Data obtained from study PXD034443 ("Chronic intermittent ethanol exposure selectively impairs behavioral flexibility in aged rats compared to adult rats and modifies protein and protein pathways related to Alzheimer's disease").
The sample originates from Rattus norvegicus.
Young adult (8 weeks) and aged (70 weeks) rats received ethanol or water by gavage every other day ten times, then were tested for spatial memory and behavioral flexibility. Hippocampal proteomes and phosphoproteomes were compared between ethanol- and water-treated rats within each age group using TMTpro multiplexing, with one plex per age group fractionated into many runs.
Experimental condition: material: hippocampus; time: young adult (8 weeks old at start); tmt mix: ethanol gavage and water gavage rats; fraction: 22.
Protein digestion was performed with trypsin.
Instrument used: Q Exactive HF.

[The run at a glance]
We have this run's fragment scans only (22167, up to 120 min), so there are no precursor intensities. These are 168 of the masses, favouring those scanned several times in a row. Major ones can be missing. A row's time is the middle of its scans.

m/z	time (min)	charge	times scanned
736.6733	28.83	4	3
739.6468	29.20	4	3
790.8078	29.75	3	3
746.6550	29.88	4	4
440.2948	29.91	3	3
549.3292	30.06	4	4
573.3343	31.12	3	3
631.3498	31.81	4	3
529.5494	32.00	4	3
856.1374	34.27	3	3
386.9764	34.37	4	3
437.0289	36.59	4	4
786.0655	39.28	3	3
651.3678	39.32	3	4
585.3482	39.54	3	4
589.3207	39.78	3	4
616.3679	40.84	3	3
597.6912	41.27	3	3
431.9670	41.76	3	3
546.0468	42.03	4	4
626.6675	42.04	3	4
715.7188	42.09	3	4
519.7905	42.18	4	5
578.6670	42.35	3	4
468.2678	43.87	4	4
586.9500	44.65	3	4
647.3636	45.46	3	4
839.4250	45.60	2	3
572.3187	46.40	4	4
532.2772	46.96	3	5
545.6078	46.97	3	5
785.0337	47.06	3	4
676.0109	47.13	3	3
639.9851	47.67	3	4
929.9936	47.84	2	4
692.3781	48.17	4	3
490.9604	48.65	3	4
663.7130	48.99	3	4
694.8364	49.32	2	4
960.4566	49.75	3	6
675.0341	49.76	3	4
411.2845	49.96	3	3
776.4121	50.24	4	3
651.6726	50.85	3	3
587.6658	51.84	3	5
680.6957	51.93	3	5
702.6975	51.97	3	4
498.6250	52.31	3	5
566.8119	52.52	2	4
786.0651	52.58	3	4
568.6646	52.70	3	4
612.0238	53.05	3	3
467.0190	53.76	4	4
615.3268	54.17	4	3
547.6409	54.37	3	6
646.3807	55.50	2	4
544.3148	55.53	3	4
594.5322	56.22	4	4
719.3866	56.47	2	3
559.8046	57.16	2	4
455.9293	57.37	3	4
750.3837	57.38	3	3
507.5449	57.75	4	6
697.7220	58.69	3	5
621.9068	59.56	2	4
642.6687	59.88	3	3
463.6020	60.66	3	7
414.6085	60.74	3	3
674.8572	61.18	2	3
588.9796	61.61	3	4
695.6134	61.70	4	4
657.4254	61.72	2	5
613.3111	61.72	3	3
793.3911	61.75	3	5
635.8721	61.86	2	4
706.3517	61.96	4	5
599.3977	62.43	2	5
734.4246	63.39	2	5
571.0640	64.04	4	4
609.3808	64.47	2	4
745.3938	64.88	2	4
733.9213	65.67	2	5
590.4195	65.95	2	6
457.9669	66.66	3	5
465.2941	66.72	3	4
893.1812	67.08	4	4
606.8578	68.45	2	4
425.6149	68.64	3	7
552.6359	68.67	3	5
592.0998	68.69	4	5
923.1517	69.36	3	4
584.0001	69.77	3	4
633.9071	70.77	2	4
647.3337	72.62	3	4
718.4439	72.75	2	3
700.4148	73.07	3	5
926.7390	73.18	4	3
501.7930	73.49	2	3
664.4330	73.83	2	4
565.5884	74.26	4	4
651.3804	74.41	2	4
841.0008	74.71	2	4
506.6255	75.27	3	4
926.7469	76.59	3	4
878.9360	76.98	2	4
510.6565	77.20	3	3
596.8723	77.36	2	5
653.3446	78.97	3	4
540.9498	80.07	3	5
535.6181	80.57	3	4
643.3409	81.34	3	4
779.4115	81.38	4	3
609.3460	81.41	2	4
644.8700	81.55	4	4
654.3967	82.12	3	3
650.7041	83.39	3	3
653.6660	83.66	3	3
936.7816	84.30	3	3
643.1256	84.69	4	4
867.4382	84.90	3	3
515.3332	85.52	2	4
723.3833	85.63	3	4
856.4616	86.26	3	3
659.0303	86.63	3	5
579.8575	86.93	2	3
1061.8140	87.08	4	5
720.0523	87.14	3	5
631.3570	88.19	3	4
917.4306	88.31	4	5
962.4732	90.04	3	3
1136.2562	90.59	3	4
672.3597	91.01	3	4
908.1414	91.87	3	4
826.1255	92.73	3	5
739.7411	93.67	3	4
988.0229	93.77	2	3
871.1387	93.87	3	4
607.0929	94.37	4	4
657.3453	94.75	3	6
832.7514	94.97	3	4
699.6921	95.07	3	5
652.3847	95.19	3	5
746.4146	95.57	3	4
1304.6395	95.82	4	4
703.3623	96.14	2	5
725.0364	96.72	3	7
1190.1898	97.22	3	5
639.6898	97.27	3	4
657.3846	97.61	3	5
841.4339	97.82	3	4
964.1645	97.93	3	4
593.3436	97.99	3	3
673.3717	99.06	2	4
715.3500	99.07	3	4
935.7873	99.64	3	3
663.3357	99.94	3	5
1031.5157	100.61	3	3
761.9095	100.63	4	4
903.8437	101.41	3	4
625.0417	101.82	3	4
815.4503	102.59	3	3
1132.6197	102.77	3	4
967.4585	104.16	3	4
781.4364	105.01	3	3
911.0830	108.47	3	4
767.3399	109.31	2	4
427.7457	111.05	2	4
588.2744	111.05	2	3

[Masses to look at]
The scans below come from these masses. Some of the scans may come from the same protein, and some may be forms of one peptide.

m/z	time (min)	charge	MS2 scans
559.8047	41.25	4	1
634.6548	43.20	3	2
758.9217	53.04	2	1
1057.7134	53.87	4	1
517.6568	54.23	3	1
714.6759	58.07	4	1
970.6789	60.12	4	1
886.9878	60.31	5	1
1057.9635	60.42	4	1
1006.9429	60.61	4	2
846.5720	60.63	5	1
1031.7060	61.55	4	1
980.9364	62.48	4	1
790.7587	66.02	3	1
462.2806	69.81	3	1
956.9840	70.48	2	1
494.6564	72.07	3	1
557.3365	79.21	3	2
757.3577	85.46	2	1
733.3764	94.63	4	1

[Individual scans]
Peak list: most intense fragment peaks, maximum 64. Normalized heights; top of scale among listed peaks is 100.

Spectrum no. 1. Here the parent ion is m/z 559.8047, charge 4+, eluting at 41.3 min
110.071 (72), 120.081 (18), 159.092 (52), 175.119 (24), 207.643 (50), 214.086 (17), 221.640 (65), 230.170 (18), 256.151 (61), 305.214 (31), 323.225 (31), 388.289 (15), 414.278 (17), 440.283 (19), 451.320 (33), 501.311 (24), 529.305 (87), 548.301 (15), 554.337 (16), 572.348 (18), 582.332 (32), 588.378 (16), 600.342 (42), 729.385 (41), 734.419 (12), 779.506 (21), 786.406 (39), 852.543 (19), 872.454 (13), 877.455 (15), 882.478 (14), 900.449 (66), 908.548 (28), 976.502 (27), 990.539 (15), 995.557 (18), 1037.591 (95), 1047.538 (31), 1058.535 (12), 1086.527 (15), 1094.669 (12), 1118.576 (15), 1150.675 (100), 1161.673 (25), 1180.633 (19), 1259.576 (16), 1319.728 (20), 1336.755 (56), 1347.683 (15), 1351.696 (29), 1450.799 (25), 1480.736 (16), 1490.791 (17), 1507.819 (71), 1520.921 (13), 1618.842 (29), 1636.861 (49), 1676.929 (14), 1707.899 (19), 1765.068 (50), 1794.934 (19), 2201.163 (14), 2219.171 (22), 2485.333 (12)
Ion assignments: 175.119 is y1+ | 779.506 is y4+ | 908.548 is y5+ | 1037.591 is y6+ | 1150.675 is y7+ | 1336.755 is y8+ | 1450.799 is y9+ | 1507.819 is y10+ | 1636.861 is y11+ | 1707.899 is y12+ | 1794.934 is y13+ | 221.640 is b1++ | 529.305 is b2+ | 600.342 is b3+ | 729.385 is b4+ | 786.406 is b5+ | 900.449 is b6+ | 1086.527 is b7+ | 1319.728 is y8-NH3+ | 1490.791 is y10-NH3+ | 1618.842 is y11-H2O+ | 256.151 is b2-H2O++ | 582.332 is b3-H2O+ | 414.278 is a1+ | 501.311 is a2+ | 572.348 is a3+ | 872.454 is a6+ | 1058.535 is a7+ | 110.071 is imm H | 159.092 is imm W | 305.214 is cleaved tag
Top hit: (+304.21)-HSAEGNWIEEATK(+304.21)R (confident, 99%)
From: Dynein axonemal light chain 1 (Dnal1, A0A096MJZ0)

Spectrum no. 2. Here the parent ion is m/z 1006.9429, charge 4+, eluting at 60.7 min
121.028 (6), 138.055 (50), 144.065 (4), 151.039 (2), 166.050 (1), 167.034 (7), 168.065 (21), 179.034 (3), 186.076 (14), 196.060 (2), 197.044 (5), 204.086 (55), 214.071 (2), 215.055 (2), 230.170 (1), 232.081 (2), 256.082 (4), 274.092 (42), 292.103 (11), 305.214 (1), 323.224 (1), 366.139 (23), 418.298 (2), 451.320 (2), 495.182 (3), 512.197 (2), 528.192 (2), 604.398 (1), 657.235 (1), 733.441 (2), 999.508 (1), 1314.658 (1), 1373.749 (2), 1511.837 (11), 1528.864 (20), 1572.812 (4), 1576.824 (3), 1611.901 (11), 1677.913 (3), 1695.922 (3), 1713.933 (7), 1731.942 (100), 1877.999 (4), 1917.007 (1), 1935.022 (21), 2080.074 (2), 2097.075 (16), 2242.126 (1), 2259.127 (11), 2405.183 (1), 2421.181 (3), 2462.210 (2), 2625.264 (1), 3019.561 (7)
Ion assignments: 451.320 is y1+ | 418.298 is b1+ | 604.398 is b3+ | 733.441 is b4+ | 138.055 is HexNAc fragment oxonium | 144.065 is HexNAc fragment oxonium | 168.065 is HexNAc-2H2O oxonium | 186.076 is HexNAc-H2O oxonium | 204.086 is HexNAc oxonium | 274.092 is NeuAc-H2O oxonium | 292.103 is NeuAc oxonium | 366.139 is HexHexNAc oxonium | 528.192 is Hex2HexNAc oxonium | 657.235 is HexHexNAcNeuAc oxonium | 1528.864 is Y0+ | 1731.942 is Y1+ | 1935.022 is Y2+ | 2097.075 is Y3+ | 2259.127 is Y4+ | 2421.181 is Y5+ | 305.214 is cleaved tag
Top hit: (+304.21)-LSVEC(+57.02)ANK(+304.21) with an N-glycan of about 2496 Da, composition not settled (fairly confident, 90%)
From: Synaptophysin (Syp, P07825)

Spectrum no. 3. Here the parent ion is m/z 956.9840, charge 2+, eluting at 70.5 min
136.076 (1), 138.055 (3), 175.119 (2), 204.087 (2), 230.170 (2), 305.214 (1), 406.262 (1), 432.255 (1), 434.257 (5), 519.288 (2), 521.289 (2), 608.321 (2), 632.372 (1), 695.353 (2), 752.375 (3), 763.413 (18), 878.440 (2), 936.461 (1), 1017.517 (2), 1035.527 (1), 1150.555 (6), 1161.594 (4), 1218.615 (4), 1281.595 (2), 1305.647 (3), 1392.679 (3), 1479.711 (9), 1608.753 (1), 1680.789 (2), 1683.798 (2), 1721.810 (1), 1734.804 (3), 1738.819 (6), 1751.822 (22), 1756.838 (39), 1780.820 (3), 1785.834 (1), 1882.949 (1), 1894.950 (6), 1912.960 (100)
Ion assignments: 175.119 is y1+ | 432.255 is y4+ | 519.288 is y5+ | 632.372 is y6+ | 763.413 is y7+ | 878.440 is y8+ | 1161.594 is y11+ | 1218.615 is y12+ | 1305.647 is y13+ | 1392.679 is y14+ | 1479.711 is y15+ | 434.257 is b1+ | 521.289 is b2+ | 608.321 is b3+ | 695.353 is b4+ | 752.375 is b5+ | 936.461 is b7+ | 1035.527 is b8+ | 1150.555 is b9+ | 1281.595 is b10+ | 1017.517 is b8-H2O+ | 406.262 is a1+ | 1912.960 is precursor+ | 305.214 is cleaved tag
Top hit: (+304.21)-ESSSGPSVDMLSSLGR (confident, 99%)
From: Kinase suppressor of ras 1 (Ksr1, A0A8I6AAT0)

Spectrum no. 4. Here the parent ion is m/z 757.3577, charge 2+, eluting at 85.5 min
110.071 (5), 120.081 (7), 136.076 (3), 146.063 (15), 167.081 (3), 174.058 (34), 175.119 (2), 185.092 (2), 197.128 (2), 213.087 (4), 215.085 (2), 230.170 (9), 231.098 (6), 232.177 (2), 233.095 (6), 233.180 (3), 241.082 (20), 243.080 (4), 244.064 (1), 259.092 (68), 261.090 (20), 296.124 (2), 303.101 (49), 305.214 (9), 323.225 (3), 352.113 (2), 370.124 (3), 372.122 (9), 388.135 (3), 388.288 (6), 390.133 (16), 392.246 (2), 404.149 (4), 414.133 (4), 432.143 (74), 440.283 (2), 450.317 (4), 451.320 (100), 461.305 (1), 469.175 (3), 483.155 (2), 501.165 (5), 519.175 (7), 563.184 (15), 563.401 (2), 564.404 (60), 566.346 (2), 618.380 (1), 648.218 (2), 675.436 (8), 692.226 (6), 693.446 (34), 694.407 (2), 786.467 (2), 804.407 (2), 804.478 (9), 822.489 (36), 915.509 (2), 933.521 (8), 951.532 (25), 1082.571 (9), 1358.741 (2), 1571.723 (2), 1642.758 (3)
Ion assignments: 451.320 is y1+ | 564.404 is y2+ | 693.446 is y3+ | 822.489 is y4+ | 951.532 is y5+ | 1082.571 is y6+ | 174.058 is b1+ | 303.101 is b2+ | 432.143 is b3+ | 563.184 is b4+ | 692.226 is b5+ | 675.436 is y3-H2O+ | 804.478 is y4-H2O+ | 933.521 is y5-H2O+ | 414.133 is b3-H2O+ | 146.063 is a1+ | 404.149 is a3+ | 231.098 is int EE-CO | 233.095 is int EM-CO | 241.082 is int EE-H2O | 243.080 is int EM-H2O | 259.092 is int EE | 261.090 is int EM | 370.124 is int EEE-H2O | 372.122 is int EEM-H2O | 388.135 is int EEE | 390.133 is int EEM | 519.175 is int EEME | 305.214 is cleaved tag
Top hit: (+42.01)-MEEMEEELK(+304.21) (confident, 99%)
From: E3 ubiquitin-protein ligase TRIM9 (Trim9, Q91ZY8)

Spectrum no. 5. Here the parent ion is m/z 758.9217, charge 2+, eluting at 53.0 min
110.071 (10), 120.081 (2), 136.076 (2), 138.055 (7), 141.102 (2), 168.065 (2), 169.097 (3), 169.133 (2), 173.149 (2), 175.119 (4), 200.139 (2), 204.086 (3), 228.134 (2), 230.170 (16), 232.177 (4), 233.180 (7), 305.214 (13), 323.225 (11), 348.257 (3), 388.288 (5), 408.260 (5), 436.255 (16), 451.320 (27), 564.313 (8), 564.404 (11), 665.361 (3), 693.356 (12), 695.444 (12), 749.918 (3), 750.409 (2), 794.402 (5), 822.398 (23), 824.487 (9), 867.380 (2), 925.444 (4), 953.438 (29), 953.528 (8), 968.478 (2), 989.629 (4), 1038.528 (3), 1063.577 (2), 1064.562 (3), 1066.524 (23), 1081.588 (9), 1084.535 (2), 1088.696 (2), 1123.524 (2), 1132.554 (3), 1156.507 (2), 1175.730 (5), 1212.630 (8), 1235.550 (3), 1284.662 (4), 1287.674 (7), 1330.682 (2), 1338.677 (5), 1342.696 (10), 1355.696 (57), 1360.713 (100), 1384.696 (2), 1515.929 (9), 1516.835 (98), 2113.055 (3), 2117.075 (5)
Ion assignments: 451.320 is y1+ | 564.404 is y2+ | 695.444 is y3+ | 824.487 is y4+ | 953.528 is y5+ | 1081.588 is y6+ | 436.255 is b1+ | 564.313 is b2+ | 693.356 is b3+ | 822.398 is b4+ | 953.438 is b5+ | 1066.524 is b6+ | 1063.577 is y6-H2O+ | 1064.562 is y6-NH3+ | 408.260 is a1+ | 665.361 is a3+ | 794.402 is a4+ | 925.444 is a5+ | 1038.528 is a6+ | 749.918 is precursor-H2O++ | 750.409 is precursor-NH3++ | 1516.835 is precursor+ | 305.214 is cleaved tag
Top hit: (+304.21)-MQEEMIK(+304.21) (confident, 99%)
From: Tyrosine-protein kinase Fer (Fer, P09760)

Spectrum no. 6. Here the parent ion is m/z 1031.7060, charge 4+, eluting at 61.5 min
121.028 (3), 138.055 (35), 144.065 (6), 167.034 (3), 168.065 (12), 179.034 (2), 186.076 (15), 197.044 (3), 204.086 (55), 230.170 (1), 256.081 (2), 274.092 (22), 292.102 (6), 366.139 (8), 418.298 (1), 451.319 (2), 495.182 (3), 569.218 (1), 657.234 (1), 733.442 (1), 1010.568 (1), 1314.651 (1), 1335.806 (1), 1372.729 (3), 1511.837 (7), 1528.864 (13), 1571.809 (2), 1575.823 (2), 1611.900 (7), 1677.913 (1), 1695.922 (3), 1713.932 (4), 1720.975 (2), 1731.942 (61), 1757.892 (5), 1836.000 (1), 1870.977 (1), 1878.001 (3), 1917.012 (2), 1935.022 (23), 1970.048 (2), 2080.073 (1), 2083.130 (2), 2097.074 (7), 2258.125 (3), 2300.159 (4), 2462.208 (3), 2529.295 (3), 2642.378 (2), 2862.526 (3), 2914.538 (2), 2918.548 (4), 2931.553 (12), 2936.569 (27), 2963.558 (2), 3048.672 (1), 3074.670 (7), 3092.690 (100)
Ion assignments: 451.319 is y1+ | 418.298 is b1+ | 733.442 is b4+ | 138.055 is HexNAc fragment oxonium | 144.065 is HexNAc fragment oxonium | 168.065 is HexNAc-2H2O oxonium | 186.076 is HexNAc-H2O oxonium | 204.086 is HexNAc oxonium | 274.092 is NeuAc-H2O oxonium | 292.102 is NeuAc oxonium | 366.139 is HexHexNAc oxonium | 657.234 is HexHexNAcNeuAc oxonium | 1528.864 is Y0+ | 1731.942 is Y1+ | 1878.001 is Y1+Fuc+ | 1935.022 is Y2+ | 2097.074 is Y3+
Top hit: (+304.21)-LSVEC(+57.02)AN(+2594.94)K(+304.21) (fairly confident, 90%)
From: Synaptophysin (Syp, P07825)

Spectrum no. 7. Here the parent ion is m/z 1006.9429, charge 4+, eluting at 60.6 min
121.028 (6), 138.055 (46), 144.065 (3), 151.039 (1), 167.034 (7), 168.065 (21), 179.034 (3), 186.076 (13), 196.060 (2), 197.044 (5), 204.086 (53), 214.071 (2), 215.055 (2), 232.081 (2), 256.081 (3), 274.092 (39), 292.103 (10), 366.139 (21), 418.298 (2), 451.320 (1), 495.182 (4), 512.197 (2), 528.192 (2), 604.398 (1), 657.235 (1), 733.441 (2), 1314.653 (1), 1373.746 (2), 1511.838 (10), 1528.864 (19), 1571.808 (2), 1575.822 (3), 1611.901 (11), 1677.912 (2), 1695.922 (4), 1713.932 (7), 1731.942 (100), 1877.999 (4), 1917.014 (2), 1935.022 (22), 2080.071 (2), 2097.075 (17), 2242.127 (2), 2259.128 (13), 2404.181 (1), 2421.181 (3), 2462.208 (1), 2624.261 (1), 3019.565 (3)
Ion assignments: 451.320 is y1+ | 418.298 is b1+ | 604.398 is b3+ | 733.441 is b4+ | 138.055 is HexNAc fragment oxonium | 144.065 is HexNAc fragment oxonium | 168.065 is HexNAc-2H2O oxonium | 186.076 is HexNAc-H2O oxonium | 204.086 is HexNAc oxonium | 274.092 is NeuAc-H2O oxonium | 292.103 is NeuAc oxonium | 366.139 is HexHexNAc oxonium | 528.192 is Hex2HexNAc oxonium | 657.235 is HexHexNAcNeuAc oxonium | 1528.864 is Y0+ | 1731.942 is Y1+ | 1935.022 is Y2+ | 2097.075 is Y3+ | 2259.128 is Y4+ | 2421.181 is Y5+
Top hit: (+304.21)-LSVEC(+57.02)ANK(+304.21) plus an N-glycan near 2496 Da; its composition is open (fairly confident, 90%)
From: Synaptophysin (Syp, P07825)

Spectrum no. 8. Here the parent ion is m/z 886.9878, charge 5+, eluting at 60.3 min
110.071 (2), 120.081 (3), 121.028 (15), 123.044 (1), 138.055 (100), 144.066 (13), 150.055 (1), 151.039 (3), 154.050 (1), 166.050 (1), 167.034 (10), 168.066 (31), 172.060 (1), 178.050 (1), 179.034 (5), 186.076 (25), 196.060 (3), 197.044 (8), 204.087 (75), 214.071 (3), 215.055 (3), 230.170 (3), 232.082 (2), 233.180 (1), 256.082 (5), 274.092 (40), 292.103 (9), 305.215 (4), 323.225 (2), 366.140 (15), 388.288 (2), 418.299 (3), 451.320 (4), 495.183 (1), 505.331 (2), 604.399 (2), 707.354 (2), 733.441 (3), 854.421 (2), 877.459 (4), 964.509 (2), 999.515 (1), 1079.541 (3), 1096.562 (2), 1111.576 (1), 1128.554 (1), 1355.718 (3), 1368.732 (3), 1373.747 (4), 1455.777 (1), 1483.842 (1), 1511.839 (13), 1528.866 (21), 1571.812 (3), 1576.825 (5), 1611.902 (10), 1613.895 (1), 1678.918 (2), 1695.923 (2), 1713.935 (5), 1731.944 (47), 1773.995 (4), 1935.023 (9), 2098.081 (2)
Ion assignments: 451.320 is y1+ | 1111.576 is y7+ | 418.299 is b1+ | 505.331 is b2+ | 604.399 is b3+ | 733.441 is b4+ | 964.509 is b6+ | 138.055 is HexNAc fragment oxonium | 144.066 is HexNAc fragment oxonium | 168.066 is HexNAc-2H2O oxonium | 186.076 is HexNAc-H2O oxonium | 204.087 is HexNAc oxonium | 274.092 is NeuAc-H2O oxonium | 292.103 is NeuAc oxonium | 366.140 is HexHexNAc oxonium | 1528.866 is Y0+ | 1731.944 is Y1+ | 1935.023 is Y2+ | 305.215 is cleaved tag
Top hit: (+304.21)-LSVEC(+57.02)AN(+2902.03)K(+304.21) (fairly confident, 90%)
From: Synaptophysin (Syp, P07825)

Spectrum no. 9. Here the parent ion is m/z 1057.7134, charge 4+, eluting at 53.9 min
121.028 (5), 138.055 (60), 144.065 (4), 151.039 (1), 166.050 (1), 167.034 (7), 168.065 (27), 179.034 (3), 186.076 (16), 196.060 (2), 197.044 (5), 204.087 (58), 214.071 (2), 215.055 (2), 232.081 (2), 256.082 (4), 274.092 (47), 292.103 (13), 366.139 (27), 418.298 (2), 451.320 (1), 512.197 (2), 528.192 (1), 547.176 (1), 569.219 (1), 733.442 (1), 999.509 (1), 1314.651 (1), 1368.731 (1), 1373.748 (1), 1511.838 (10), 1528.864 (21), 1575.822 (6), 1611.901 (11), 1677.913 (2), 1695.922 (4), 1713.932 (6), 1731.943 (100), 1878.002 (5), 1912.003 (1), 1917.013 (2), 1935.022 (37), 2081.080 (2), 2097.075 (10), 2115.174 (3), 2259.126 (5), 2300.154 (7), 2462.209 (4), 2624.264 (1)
Ion assignments: 451.320 is y1+ | 418.298 is b1+ | 733.442 is b4+ | 138.055 is HexNAc fragment oxonium | 144.065 is HexNAc fragment oxonium | 168.065 is HexNAc-2H2O oxonium | 186.076 is HexNAc-H2O oxonium | 204.087 is HexNAc oxonium | 274.092 is NeuAc-H2O oxonium | 292.103 is NeuAc oxonium | 366.139 is HexHexNAc oxonium | 528.192 is Hex2HexNAc oxonium | 1528.864 is Y0+ | 1731.943 is Y1+ | 1935.022 is Y2+ | 2097.075 is Y3+ | 2259.126 is Y4+
Top hit: (+304.21)-LSVEC(+57.02)ANK(+304.21) plus an N-glycan near 2699 Da; its composition is open (fairly confident, 90%)
From: Synaptophysin (Syp, P07825)

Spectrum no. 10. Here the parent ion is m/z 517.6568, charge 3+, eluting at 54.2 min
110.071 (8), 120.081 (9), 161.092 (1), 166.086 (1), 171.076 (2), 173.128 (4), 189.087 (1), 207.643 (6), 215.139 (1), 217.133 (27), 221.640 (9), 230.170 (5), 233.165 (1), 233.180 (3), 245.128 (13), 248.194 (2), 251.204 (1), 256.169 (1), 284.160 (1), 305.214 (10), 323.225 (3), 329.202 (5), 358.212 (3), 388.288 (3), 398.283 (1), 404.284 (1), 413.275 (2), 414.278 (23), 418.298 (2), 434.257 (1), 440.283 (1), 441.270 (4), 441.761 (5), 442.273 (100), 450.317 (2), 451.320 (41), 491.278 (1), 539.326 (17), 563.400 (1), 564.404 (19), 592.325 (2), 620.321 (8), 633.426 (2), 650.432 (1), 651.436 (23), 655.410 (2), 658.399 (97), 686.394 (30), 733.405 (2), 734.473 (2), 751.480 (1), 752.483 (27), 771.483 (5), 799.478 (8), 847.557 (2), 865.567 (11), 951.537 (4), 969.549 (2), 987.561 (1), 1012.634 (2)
Ion assignments: 451.320 is y1+ | 564.404 is y2+ | 651.436 is y3+ | 752.483 is y4+ | 865.567 is y5+ | 1012.634 is y6+ | 442.273 is b1+ | 221.640 is b1++ | 539.326 is b2+ | 686.394 is b3+ | 799.478 is b4+ | 987.561 is b6+ | 633.426 is y3-H2O+ | 734.473 is y4-H2O+ | 847.557 is y5-H2O+ | 441.761 is b5-H2O++ | 969.549 is b6-H2O+ | 414.278 is a1+ | 658.399 is a3+ | 771.483 is a4+ | 161.092 is int TS-CO | 171.076 is int TS-H2O | 189.087 is int TS | 215.139 is int LT | 217.133 is int PF-CO | 245.128 is int PF | 358.212 is int PFL | 110.071 is imm H | 120.081 is imm F | 305.214 is cleaved tag
Top hit: (+304.21)-HPFLTSLK(+304.21) (confident, 99%)
From: RAC-gamma serine/threonine-protein kinase (Akt3, Q63484)

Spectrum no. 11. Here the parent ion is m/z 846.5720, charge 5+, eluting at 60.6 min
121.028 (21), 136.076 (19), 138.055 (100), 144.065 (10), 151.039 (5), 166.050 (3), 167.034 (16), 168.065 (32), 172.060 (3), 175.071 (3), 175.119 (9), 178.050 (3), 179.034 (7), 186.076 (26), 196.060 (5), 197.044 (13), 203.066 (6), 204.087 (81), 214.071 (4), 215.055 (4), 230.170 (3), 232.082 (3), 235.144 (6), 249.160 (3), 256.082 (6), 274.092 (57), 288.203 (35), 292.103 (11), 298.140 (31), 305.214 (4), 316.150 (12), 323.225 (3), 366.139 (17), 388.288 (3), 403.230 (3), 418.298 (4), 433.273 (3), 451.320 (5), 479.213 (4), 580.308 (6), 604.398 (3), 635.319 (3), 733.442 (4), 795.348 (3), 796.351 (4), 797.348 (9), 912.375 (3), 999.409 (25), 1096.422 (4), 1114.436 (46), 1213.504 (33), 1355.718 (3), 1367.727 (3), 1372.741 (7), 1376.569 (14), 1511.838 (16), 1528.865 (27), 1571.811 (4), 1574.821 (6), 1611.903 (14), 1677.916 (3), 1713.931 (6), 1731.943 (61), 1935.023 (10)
Ion assignments: 451.320 is y1+ | 418.298 is b1+ | 604.398 is b3+ | 733.442 is b4+ | 138.055 is HexNAc fragment oxonium | 144.065 is HexNAc fragment oxonium | 168.065 is HexNAc-2H2O oxonium | 186.076 is HexNAc-H2O oxonium | 204.087 is HexNAc oxonium | 274.092 is NeuAc-H2O oxonium | 292.103 is NeuAc oxonium | 366.139 is HexHexNAc oxonium | 1528.865 is Y0+ | 1731.943 is Y1+ | 1935.023 is Y2+ | 298.140 is int SVE-H2O | 316.150 is int SVE | 305.214 is cleaved tag
Top hit: (+304.21)-LSVEC(+57.02)AN(+2698.95)K(+304.21) via the M+1 peak (fairly confident, 90%)
From: Synaptophysin (Syp, P07825)

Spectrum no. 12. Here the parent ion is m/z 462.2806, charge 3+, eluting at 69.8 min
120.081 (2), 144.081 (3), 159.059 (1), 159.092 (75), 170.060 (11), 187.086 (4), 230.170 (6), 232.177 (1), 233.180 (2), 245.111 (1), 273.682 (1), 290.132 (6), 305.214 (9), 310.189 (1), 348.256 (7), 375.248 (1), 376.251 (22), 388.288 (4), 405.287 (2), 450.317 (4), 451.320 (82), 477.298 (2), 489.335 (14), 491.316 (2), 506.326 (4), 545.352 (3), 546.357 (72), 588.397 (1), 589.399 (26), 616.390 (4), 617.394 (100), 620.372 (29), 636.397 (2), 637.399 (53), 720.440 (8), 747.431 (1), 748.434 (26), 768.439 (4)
Ion assignments: 451.320 is y1+ | 637.399 is y2+ | 768.439 is y3+ | 376.251 is b1+ | 489.335 is b2+ | 546.357 is b3+ | 617.394 is b4+ | 748.434 is b5+ | 620.372 is y2-NH3+ | 348.256 is a1+ | 589.399 is a4+ | 720.440 is a5+ | 159.092 is imm W | 305.214 is cleaved tag
Top hit: (+304.21)-ALGAMWK(+304.21) (confident, 99%)
From: E3 ubiquitin-protein ligase TRIM9 (Trim9, Q91ZY8)

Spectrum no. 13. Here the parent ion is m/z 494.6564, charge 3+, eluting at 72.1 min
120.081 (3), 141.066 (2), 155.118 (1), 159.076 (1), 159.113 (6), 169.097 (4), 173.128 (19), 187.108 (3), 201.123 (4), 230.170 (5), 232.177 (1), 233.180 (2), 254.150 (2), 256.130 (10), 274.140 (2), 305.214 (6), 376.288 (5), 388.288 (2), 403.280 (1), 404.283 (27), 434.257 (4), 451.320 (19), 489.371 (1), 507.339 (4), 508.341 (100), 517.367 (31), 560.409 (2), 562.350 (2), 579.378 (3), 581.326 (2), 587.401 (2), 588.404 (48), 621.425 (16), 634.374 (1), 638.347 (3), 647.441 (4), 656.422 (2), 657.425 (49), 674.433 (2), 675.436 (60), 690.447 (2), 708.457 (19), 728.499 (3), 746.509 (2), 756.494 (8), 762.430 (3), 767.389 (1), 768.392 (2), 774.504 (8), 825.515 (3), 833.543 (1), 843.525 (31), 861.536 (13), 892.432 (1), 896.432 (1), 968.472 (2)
Ion assignments: 451.320 is y1+ | 508.341 is y2+ | 621.425 is y3+ | 708.457 is y4+ | 404.283 is b1+ | 517.367 is b2+ | 588.404 is b3+ | 675.436 is b4+ | 774.504 is b5+ | 861.536 is b6+ | 690.447 is y4-H2O+ | 657.425 is b4-H2O+ | 756.494 is b5-H2O+ | 843.525 is b6-H2O+ | 376.288 is a1+ | 489.371 is a2+ | 560.409 is a3+ | 647.441 is a4+ | 746.509 is a5+ | 833.543 is a6+ | 141.066 is int AS-H2O | 159.076 is int AS | 159.113 is int SV-CO | 169.097 is int SV-H2O | 173.128 is int SL-CO | 187.108 is int SV | 201.123 is int SL | 256.130 is int SVS-H2O | 274.140 is int SVS | 305.214 is cleaved tag
Top hit: (+304.21)-VLASVSLGK(+304.21) (confident, 99%)
From: Kinase suppressor of ras 1 (Ksr1, A0A8I6AAT0)

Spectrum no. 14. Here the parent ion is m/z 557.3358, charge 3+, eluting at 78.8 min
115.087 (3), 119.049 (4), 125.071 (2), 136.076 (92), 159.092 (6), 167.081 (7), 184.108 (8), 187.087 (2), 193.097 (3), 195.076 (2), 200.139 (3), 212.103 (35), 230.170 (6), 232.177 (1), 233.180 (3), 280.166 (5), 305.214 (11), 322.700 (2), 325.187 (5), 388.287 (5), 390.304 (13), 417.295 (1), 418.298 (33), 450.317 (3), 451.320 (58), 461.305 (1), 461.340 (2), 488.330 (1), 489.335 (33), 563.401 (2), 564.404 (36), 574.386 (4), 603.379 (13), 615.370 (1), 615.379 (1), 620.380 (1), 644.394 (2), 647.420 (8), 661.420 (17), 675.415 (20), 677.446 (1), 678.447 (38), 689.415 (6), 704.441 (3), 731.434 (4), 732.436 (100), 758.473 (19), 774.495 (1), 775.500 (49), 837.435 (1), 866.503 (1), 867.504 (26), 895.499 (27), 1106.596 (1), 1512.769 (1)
Ion assignments: 451.320 is y1+ | 564.404 is y2+ | 678.447 is y3+ | 775.500 is y4+ | 418.298 is b1+ | 489.335 is b2+ | 675.415 is b3+ | 732.436 is b4+ | 895.499 is b5+ | 1106.596 is b7+ | 661.420 is y3-NH3+ | 758.473 is y4-NH3+ | 390.304 is a1+ | 461.340 is a2+ | 647.420 is a3+ | 704.441 is a4+ | 867.504 is a5+ | 184.108 is int PN-CO | 212.103 is int PN | 325.187 is int PNL | 136.076 is imm Y | 159.092 is imm W | 305.214 is cleaved tag
Top hit: (+304.21)-IAWGYPNLK(+304.21) (confident, 99%)
From: Large ribosomal subunit protein uL30 (Rpl7, P05426)

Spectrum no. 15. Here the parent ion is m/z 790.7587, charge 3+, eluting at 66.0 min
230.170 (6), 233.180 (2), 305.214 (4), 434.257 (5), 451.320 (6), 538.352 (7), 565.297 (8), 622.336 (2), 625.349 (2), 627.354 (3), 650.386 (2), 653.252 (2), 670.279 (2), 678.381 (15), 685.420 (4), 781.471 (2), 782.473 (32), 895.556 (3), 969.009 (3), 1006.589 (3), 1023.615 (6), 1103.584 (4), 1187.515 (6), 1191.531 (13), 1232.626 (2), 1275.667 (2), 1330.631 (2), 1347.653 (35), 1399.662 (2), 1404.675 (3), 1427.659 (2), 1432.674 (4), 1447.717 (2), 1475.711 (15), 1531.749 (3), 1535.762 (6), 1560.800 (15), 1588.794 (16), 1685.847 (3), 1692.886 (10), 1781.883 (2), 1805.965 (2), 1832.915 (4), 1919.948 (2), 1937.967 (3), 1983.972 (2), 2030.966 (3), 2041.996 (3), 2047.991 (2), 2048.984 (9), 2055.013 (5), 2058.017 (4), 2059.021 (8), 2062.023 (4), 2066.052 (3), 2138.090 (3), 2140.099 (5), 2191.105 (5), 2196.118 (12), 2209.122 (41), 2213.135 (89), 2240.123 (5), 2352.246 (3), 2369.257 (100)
Ion assignments: 451.320 is y1+ | 538.352 is y2+ | 685.420 is y3+ | 782.473 is y4+ | 895.556 is y5+ | 1023.615 is y6+ | 1692.886 is y12+ | 1805.965 is y13+ | 969.009 is y14++ | 434.257 is b1+ | 565.297 is b2+ | 678.381 is b3+ | 1103.584 is b7+ | 1232.626 is b8+ | 1347.653 is b9+ | 1475.711 is b10+ | 1588.794 is b11+ | 1685.847 is b12+ | 1832.915 is b13+ | 1919.948 is b14+ | 1006.589 is y6-NH3+ | 1330.631 is b9-NH3+ | 650.386 is a3+ | 1447.717 is a10+ | 1560.800 is a11+ | 670.279 is int PGRDED | 305.214 is cleaved tag
Top hit: (+304.21)-EMIPGRDEDQLPFSK(+304.21) (confident, 99%)
From: Kinase suppressor of ras 1 (Ksr1, A0A8I6AAT0)

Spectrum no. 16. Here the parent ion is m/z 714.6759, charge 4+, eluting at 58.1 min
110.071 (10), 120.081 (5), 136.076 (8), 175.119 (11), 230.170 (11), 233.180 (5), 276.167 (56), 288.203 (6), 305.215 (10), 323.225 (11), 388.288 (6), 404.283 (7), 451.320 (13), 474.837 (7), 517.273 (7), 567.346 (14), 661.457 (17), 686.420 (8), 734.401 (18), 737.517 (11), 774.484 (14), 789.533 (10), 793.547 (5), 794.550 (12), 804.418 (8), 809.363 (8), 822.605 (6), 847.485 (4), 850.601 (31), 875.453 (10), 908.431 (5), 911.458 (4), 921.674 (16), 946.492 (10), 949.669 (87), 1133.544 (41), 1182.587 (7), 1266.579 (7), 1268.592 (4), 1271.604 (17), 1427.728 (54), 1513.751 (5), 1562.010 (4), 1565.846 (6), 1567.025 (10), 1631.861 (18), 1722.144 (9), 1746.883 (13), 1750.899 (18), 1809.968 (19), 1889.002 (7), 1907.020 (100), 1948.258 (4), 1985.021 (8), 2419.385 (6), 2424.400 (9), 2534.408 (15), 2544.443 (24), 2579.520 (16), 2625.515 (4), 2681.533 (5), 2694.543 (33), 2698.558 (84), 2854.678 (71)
Ion assignments: 175.119 is y1+ | 276.167 is y2+ | 809.363 is y7+ | 908.431 is y8+ | 1133.544 is y10+ | 1565.846 is y11+ | 1809.968 is y13+ | 1907.020 is y14+ | 737.517 is b1+ | 850.601 is b2+ | 949.669 is b3+ | 1948.258 is b9+ | 1889.002 is y14-H2O+ | 822.605 is a2+ | 921.674 is a3+ | 774.484 is int PPFK(+304.21) | 120.081 is imm F | 305.215 is cleaved tag
Top hit: (+304.21)-K(+304.21)LVPPFK(+304.21)PQVTSETDTR (confident, 99%)
From: RAC-gamma serine/threonine-protein kinase (Akt3, Q63484)

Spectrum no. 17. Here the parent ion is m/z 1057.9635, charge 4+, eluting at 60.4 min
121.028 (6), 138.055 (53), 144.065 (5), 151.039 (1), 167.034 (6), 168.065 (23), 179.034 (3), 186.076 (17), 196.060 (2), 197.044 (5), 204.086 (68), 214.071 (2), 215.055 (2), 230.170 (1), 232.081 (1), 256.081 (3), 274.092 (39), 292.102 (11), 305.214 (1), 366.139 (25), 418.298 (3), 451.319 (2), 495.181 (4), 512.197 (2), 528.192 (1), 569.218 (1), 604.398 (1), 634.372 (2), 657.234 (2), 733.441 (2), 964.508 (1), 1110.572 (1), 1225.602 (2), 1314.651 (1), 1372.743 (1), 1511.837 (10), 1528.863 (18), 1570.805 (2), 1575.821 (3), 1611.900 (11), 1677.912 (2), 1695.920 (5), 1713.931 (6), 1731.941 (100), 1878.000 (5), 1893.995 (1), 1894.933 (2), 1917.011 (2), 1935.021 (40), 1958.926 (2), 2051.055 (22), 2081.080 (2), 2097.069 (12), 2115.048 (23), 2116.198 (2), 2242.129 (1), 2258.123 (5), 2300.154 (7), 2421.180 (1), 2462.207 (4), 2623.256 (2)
Ion assignments: 451.319 is y1+ | 418.298 is b1+ | 604.398 is b3+ | 733.441 is b4+ | 964.508 is b6+ | 138.055 is HexNAc fragment oxonium | 144.065 is HexNAc fragment oxonium | 168.065 is HexNAc-2H2O oxonium | 186.076 is HexNAc-H2O oxonium | 204.086 is HexNAc oxonium | 274.092 is NeuAc-H2O oxonium | 292.102 is NeuAc oxonium | 366.139 is HexHexNAc oxonium | 512.197 is HexHexNAcFuc oxonium | 528.192 is Hex2HexNAc oxonium | 657.234 is HexHexNAcNeuAc oxonium | 1528.863 is Y0+ | 1731.941 is Y1+ | 1878.000 is Y1+Fuc+ | 1935.021 is Y2+ | 2081.080 is Y2+Fuc+ | 2097.069 is Y3+ | 2421.180 is Y5+ | 305.214 is cleaved tag
Top hit: (+304.21)-LSVEC(+57.02)ANK(+304.21), glycosylated (about 2700 Da of glycan, composition uncertain) (fairly confident, 90%)
From: Synaptophysin (Syp, P07825)

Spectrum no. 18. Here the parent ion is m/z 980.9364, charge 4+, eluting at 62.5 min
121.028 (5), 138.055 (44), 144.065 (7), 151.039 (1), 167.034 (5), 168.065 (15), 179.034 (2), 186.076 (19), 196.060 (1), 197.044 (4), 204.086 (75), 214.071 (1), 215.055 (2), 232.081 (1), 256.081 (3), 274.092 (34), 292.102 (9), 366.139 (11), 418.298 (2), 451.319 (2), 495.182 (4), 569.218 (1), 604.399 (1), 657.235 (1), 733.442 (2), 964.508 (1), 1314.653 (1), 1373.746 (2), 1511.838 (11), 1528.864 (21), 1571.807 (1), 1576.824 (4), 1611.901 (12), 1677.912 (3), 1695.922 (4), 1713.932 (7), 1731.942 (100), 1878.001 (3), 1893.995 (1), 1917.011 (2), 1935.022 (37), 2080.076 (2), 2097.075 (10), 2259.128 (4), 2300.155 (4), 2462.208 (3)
Ion assignments: 451.319 is y1+ | 418.298 is b1+ | 604.399 is b3+ | 733.442 is b4+ | 964.508 is b6+ | 138.055 is HexNAc fragment oxonium | 144.065 is HexNAc fragment oxonium | 168.065 is HexNAc-2H2O oxonium | 186.076 is HexNAc-H2O oxonium | 204.086 is HexNAc oxonium | 274.092 is NeuAc-H2O oxonium | 292.102 is NeuAc oxonium | 366.139 is HexHexNAc oxonium | 657.235 is HexHexNAcNeuAc oxonium | 1528.864 is Y0+ | 1731.942 is Y1+ | 1878.001 is Y1+Fuc+ | 1935.022 is Y2+ | 2097.075 is Y3+ | 2259.128 is Y4+
Top hit: (+304.21)-LSVEC(+57.02)AN(+2391.86)K(+304.21) (fairly confident, 90%)
From: Synaptophysin (Syp, P07825)

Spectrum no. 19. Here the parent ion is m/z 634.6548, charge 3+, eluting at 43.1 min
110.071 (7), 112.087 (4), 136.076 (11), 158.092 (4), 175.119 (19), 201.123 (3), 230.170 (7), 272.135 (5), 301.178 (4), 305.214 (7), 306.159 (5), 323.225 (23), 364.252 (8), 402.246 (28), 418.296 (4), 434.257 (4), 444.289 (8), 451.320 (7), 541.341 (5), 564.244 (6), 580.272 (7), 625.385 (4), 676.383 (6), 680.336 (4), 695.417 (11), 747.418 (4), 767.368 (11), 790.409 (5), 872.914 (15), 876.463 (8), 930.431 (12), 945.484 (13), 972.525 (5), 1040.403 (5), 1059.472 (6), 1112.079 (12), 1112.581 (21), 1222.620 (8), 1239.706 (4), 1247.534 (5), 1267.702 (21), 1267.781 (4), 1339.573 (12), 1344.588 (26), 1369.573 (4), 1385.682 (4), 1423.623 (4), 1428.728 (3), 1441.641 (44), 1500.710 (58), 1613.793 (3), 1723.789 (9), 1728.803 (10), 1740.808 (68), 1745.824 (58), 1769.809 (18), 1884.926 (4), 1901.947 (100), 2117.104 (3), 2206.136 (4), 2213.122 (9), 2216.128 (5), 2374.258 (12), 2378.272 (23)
Ion assignments: 175.119 is y1+ | 402.246 is y3+ | 680.336 is y5+ | 767.368 is y6+ | 930.431 is y7+ | 1059.472 is y8+ | 1247.534 is y10+ | 1344.588 is y11+ | 1441.641 is y12+ | 972.525 is b6+ | 1222.620 is b8+ | 1385.682 is b9+ | 1500.710 is b10+ | 1613.793 is b11+ | 158.092 is y1-NH3+ | 272.135 is y2-NH3+ | 1423.623 is y12-H2O+ | 541.341 is b2-NH3+ | 695.417 is b4-NH3+ | 1901.947 is precursor+ | 112.087 is imm R-NH3 | 136.076 is imm Y | 305.214 is cleaved tag
Top hit: (+304.21)-RPPGMEYSYDINR (confident, 99%)
From: Fibroblast growth factor receptor (Fgfr2, F1LSG7)

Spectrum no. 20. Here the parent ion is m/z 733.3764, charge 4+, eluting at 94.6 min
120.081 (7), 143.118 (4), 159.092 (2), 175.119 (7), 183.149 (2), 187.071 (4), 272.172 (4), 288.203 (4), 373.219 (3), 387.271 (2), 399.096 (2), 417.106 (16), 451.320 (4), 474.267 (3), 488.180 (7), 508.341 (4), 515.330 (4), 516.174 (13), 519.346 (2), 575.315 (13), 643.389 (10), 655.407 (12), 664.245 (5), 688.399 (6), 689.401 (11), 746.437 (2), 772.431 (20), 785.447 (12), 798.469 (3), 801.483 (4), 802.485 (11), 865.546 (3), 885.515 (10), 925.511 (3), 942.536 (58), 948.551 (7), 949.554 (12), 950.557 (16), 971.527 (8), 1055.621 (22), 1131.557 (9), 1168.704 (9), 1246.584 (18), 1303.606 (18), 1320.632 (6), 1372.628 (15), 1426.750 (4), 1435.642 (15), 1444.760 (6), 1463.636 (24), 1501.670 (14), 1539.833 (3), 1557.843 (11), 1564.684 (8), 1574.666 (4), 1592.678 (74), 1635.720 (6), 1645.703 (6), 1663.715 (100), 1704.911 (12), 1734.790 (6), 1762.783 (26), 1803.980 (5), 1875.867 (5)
Ion assignments: 175.119 is y1+ | 288.203 is y2+ | 387.271 is y3+ | 515.330 is y4+ | 643.389 is y5+ | 772.431 is y6+ | 885.515 is y7+ | 942.536 is y8+ | 1055.621 is y9+ | 1168.704 is y10+ | 519.346 is b2+ | 785.447 is b4+ | 971.527 is b5+ | 1131.557 is b6+ | 1246.584 is b7+ | 1303.606 is b8+ | 1463.636 is b9+ | 1592.678 is b10+ | 1663.715 is b11+ | 1762.783 is b12+ | 1875.867 is b13+ | 925.511 is y8-NH3+ | 1574.666 is b10-H2O+ | 1645.703 is b11-H2O+ | 1435.642 is a9+ | 1564.684 is a10+ | 1635.720 is a11+ | 1734.790 is a12+ | 159.092 is imm W
Top hit: (+304.21)-TLHEWC(+57.02)DGC(+57.02)EAVLLGIEQQVLR (confident, 99%)
From: COP9 (Constitutive photomorphogenic) homolog, subunit 7b (Arabidopsis thaliana) (Predicted), isoform CRA_b (Cops7b, A6JWJ3)

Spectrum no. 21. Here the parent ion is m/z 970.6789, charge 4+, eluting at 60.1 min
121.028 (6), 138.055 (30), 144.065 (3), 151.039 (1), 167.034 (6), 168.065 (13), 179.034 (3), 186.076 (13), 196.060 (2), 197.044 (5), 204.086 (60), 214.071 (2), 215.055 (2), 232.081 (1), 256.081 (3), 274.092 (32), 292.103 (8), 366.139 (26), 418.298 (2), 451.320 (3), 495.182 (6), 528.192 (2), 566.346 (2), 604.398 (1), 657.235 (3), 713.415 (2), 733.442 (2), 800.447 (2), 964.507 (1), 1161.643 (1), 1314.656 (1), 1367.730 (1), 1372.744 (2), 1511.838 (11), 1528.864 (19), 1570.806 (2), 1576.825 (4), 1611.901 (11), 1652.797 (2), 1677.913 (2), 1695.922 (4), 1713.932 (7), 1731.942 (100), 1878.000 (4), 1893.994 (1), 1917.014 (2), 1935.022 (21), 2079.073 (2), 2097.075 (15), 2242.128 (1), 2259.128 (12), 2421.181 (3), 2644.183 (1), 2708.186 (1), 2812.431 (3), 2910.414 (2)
Ion assignments: 451.320 is y1+ | 418.298 is b1+ | 604.398 is b3+ | 733.442 is b4+ | 964.507 is b6+ | 138.055 is HexNAc fragment oxonium | 144.065 is HexNAc fragment oxonium | 168.065 is HexNAc-2H2O oxonium | 186.076 is HexNAc-H2O oxonium | 204.086 is HexNAc oxonium | 274.092 is NeuAc-H2O oxonium | 292.103 is NeuAc oxonium | 366.139 is HexHexNAc oxonium | 528.192 is Hex2HexNAc oxonium | 657.235 is HexHexNAcNeuAc oxonium | 1528.864 is Y0+ | 1731.942 is Y1+ | 1878.000 is Y1+Fuc+ | 1935.022 is Y2+ | 2097.075 is Y3+ | 2259.128 is Y4+ | 2421.181 is Y5+
Top hit: (+304.21)-LSVEC(+57.02)AN(+2350.83)K(+304.21) (fairly confident, 90%)
From: Synaptophysin (Syp, P07825)

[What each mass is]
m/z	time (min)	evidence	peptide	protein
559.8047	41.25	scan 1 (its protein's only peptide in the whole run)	(+304.21)-HSAEGNWIEEATK(+304.21)R	Dnal1 (rests on one peptide)
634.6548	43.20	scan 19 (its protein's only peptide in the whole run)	(+304.21)-RPPGMEYSYDINR	Fgfr2 (rests on one peptide)
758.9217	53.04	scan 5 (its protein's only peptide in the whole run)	(+304.21)-MQEEMIK(+304.21)	Fer (rests on one peptide)
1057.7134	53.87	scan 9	(+304.21)-LSVEC(+57.02)ANK(+304.21), glycosylated (about 2699 Da of glycan, composition uncertain)	Syp
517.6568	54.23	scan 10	(+304.21)-HPFLTSLK(+304.21)	Akt3
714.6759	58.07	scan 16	(+304.21)-K(+304.21)LVPPFK(+304.21)PQVTSETDTR	Akt3
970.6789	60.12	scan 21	(+304.21)-LSVEC(+57.02)AN(+2350.83)K(+304.21)	Syp
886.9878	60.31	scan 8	(+304.21)-LSVEC(+57.02)AN(+2902.03)K(+304.21)	Syp
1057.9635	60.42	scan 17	(+304.21)-LSVEC(+57.02)ANK(+304.21), glycosylated (about 2700 Da of glycan, composition uncertain)	Syp
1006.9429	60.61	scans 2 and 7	(+304.21)-LSVEC(+57.02)ANK(+304.21) with an N-glycan of about 2496 Da, composition not settled	Syp
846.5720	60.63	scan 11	(+304.21)-LSVEC(+57.02)AN(+2698.95)K(+304.21) via the M+1 peak	Syp
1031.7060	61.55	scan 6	(+304.21)-LSVEC(+57.02)AN(+2594.94)K(+304.21)	Syp
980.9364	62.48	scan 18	(+304.21)-LSVEC(+57.02)AN(+2391.86)K(+304.21)	Syp
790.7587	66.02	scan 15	(+304.21)-EMIPGRDEDQLPFSK(+304.21)	Ksr1
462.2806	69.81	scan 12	(+304.21)-ALGAMWK(+304.21)	Trim9
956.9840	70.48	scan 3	(+304.21)-ESSSGPSVDMLSSLGR	Ksr1
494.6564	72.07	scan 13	(+304.21)-VLASVSLGK(+304.21)	Ksr1
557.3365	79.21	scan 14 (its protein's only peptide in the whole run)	(+304.21)-IAWGYPNLK(+304.21)	Rpl7 (rests on one peptide)
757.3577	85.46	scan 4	(+42.01)-MEEMEEELK(+304.21)	Trim9
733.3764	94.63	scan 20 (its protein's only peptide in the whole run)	(+304.21)-TLHEWC(+57.02)DGC(+57.02)EAVLLGIEQQVLR	Cops7b (rests on one peptide)

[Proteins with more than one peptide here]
- Scans 3, 13 and 15: 3 peptides of Kinase suppressor of ras 1 (Ksr1, A0A8I6AAT0). These scans cover residues 190-205, 751-765 and 807-815 of its 915 residues.
- Scans 4 and 12: 2 peptides of E3 ubiquitin-protein ligase TRIM9 (Trim9, Q91ZY8). These scans cover residues 1-9 and 265-271 of its 710 residues.
- Scans 10 and 16: 2 peptides of RAC-gamma serine/threonine-protein kinase (Akt3, Q63484). These scans cover residues 205-212 and 417-433 of its 479 residues.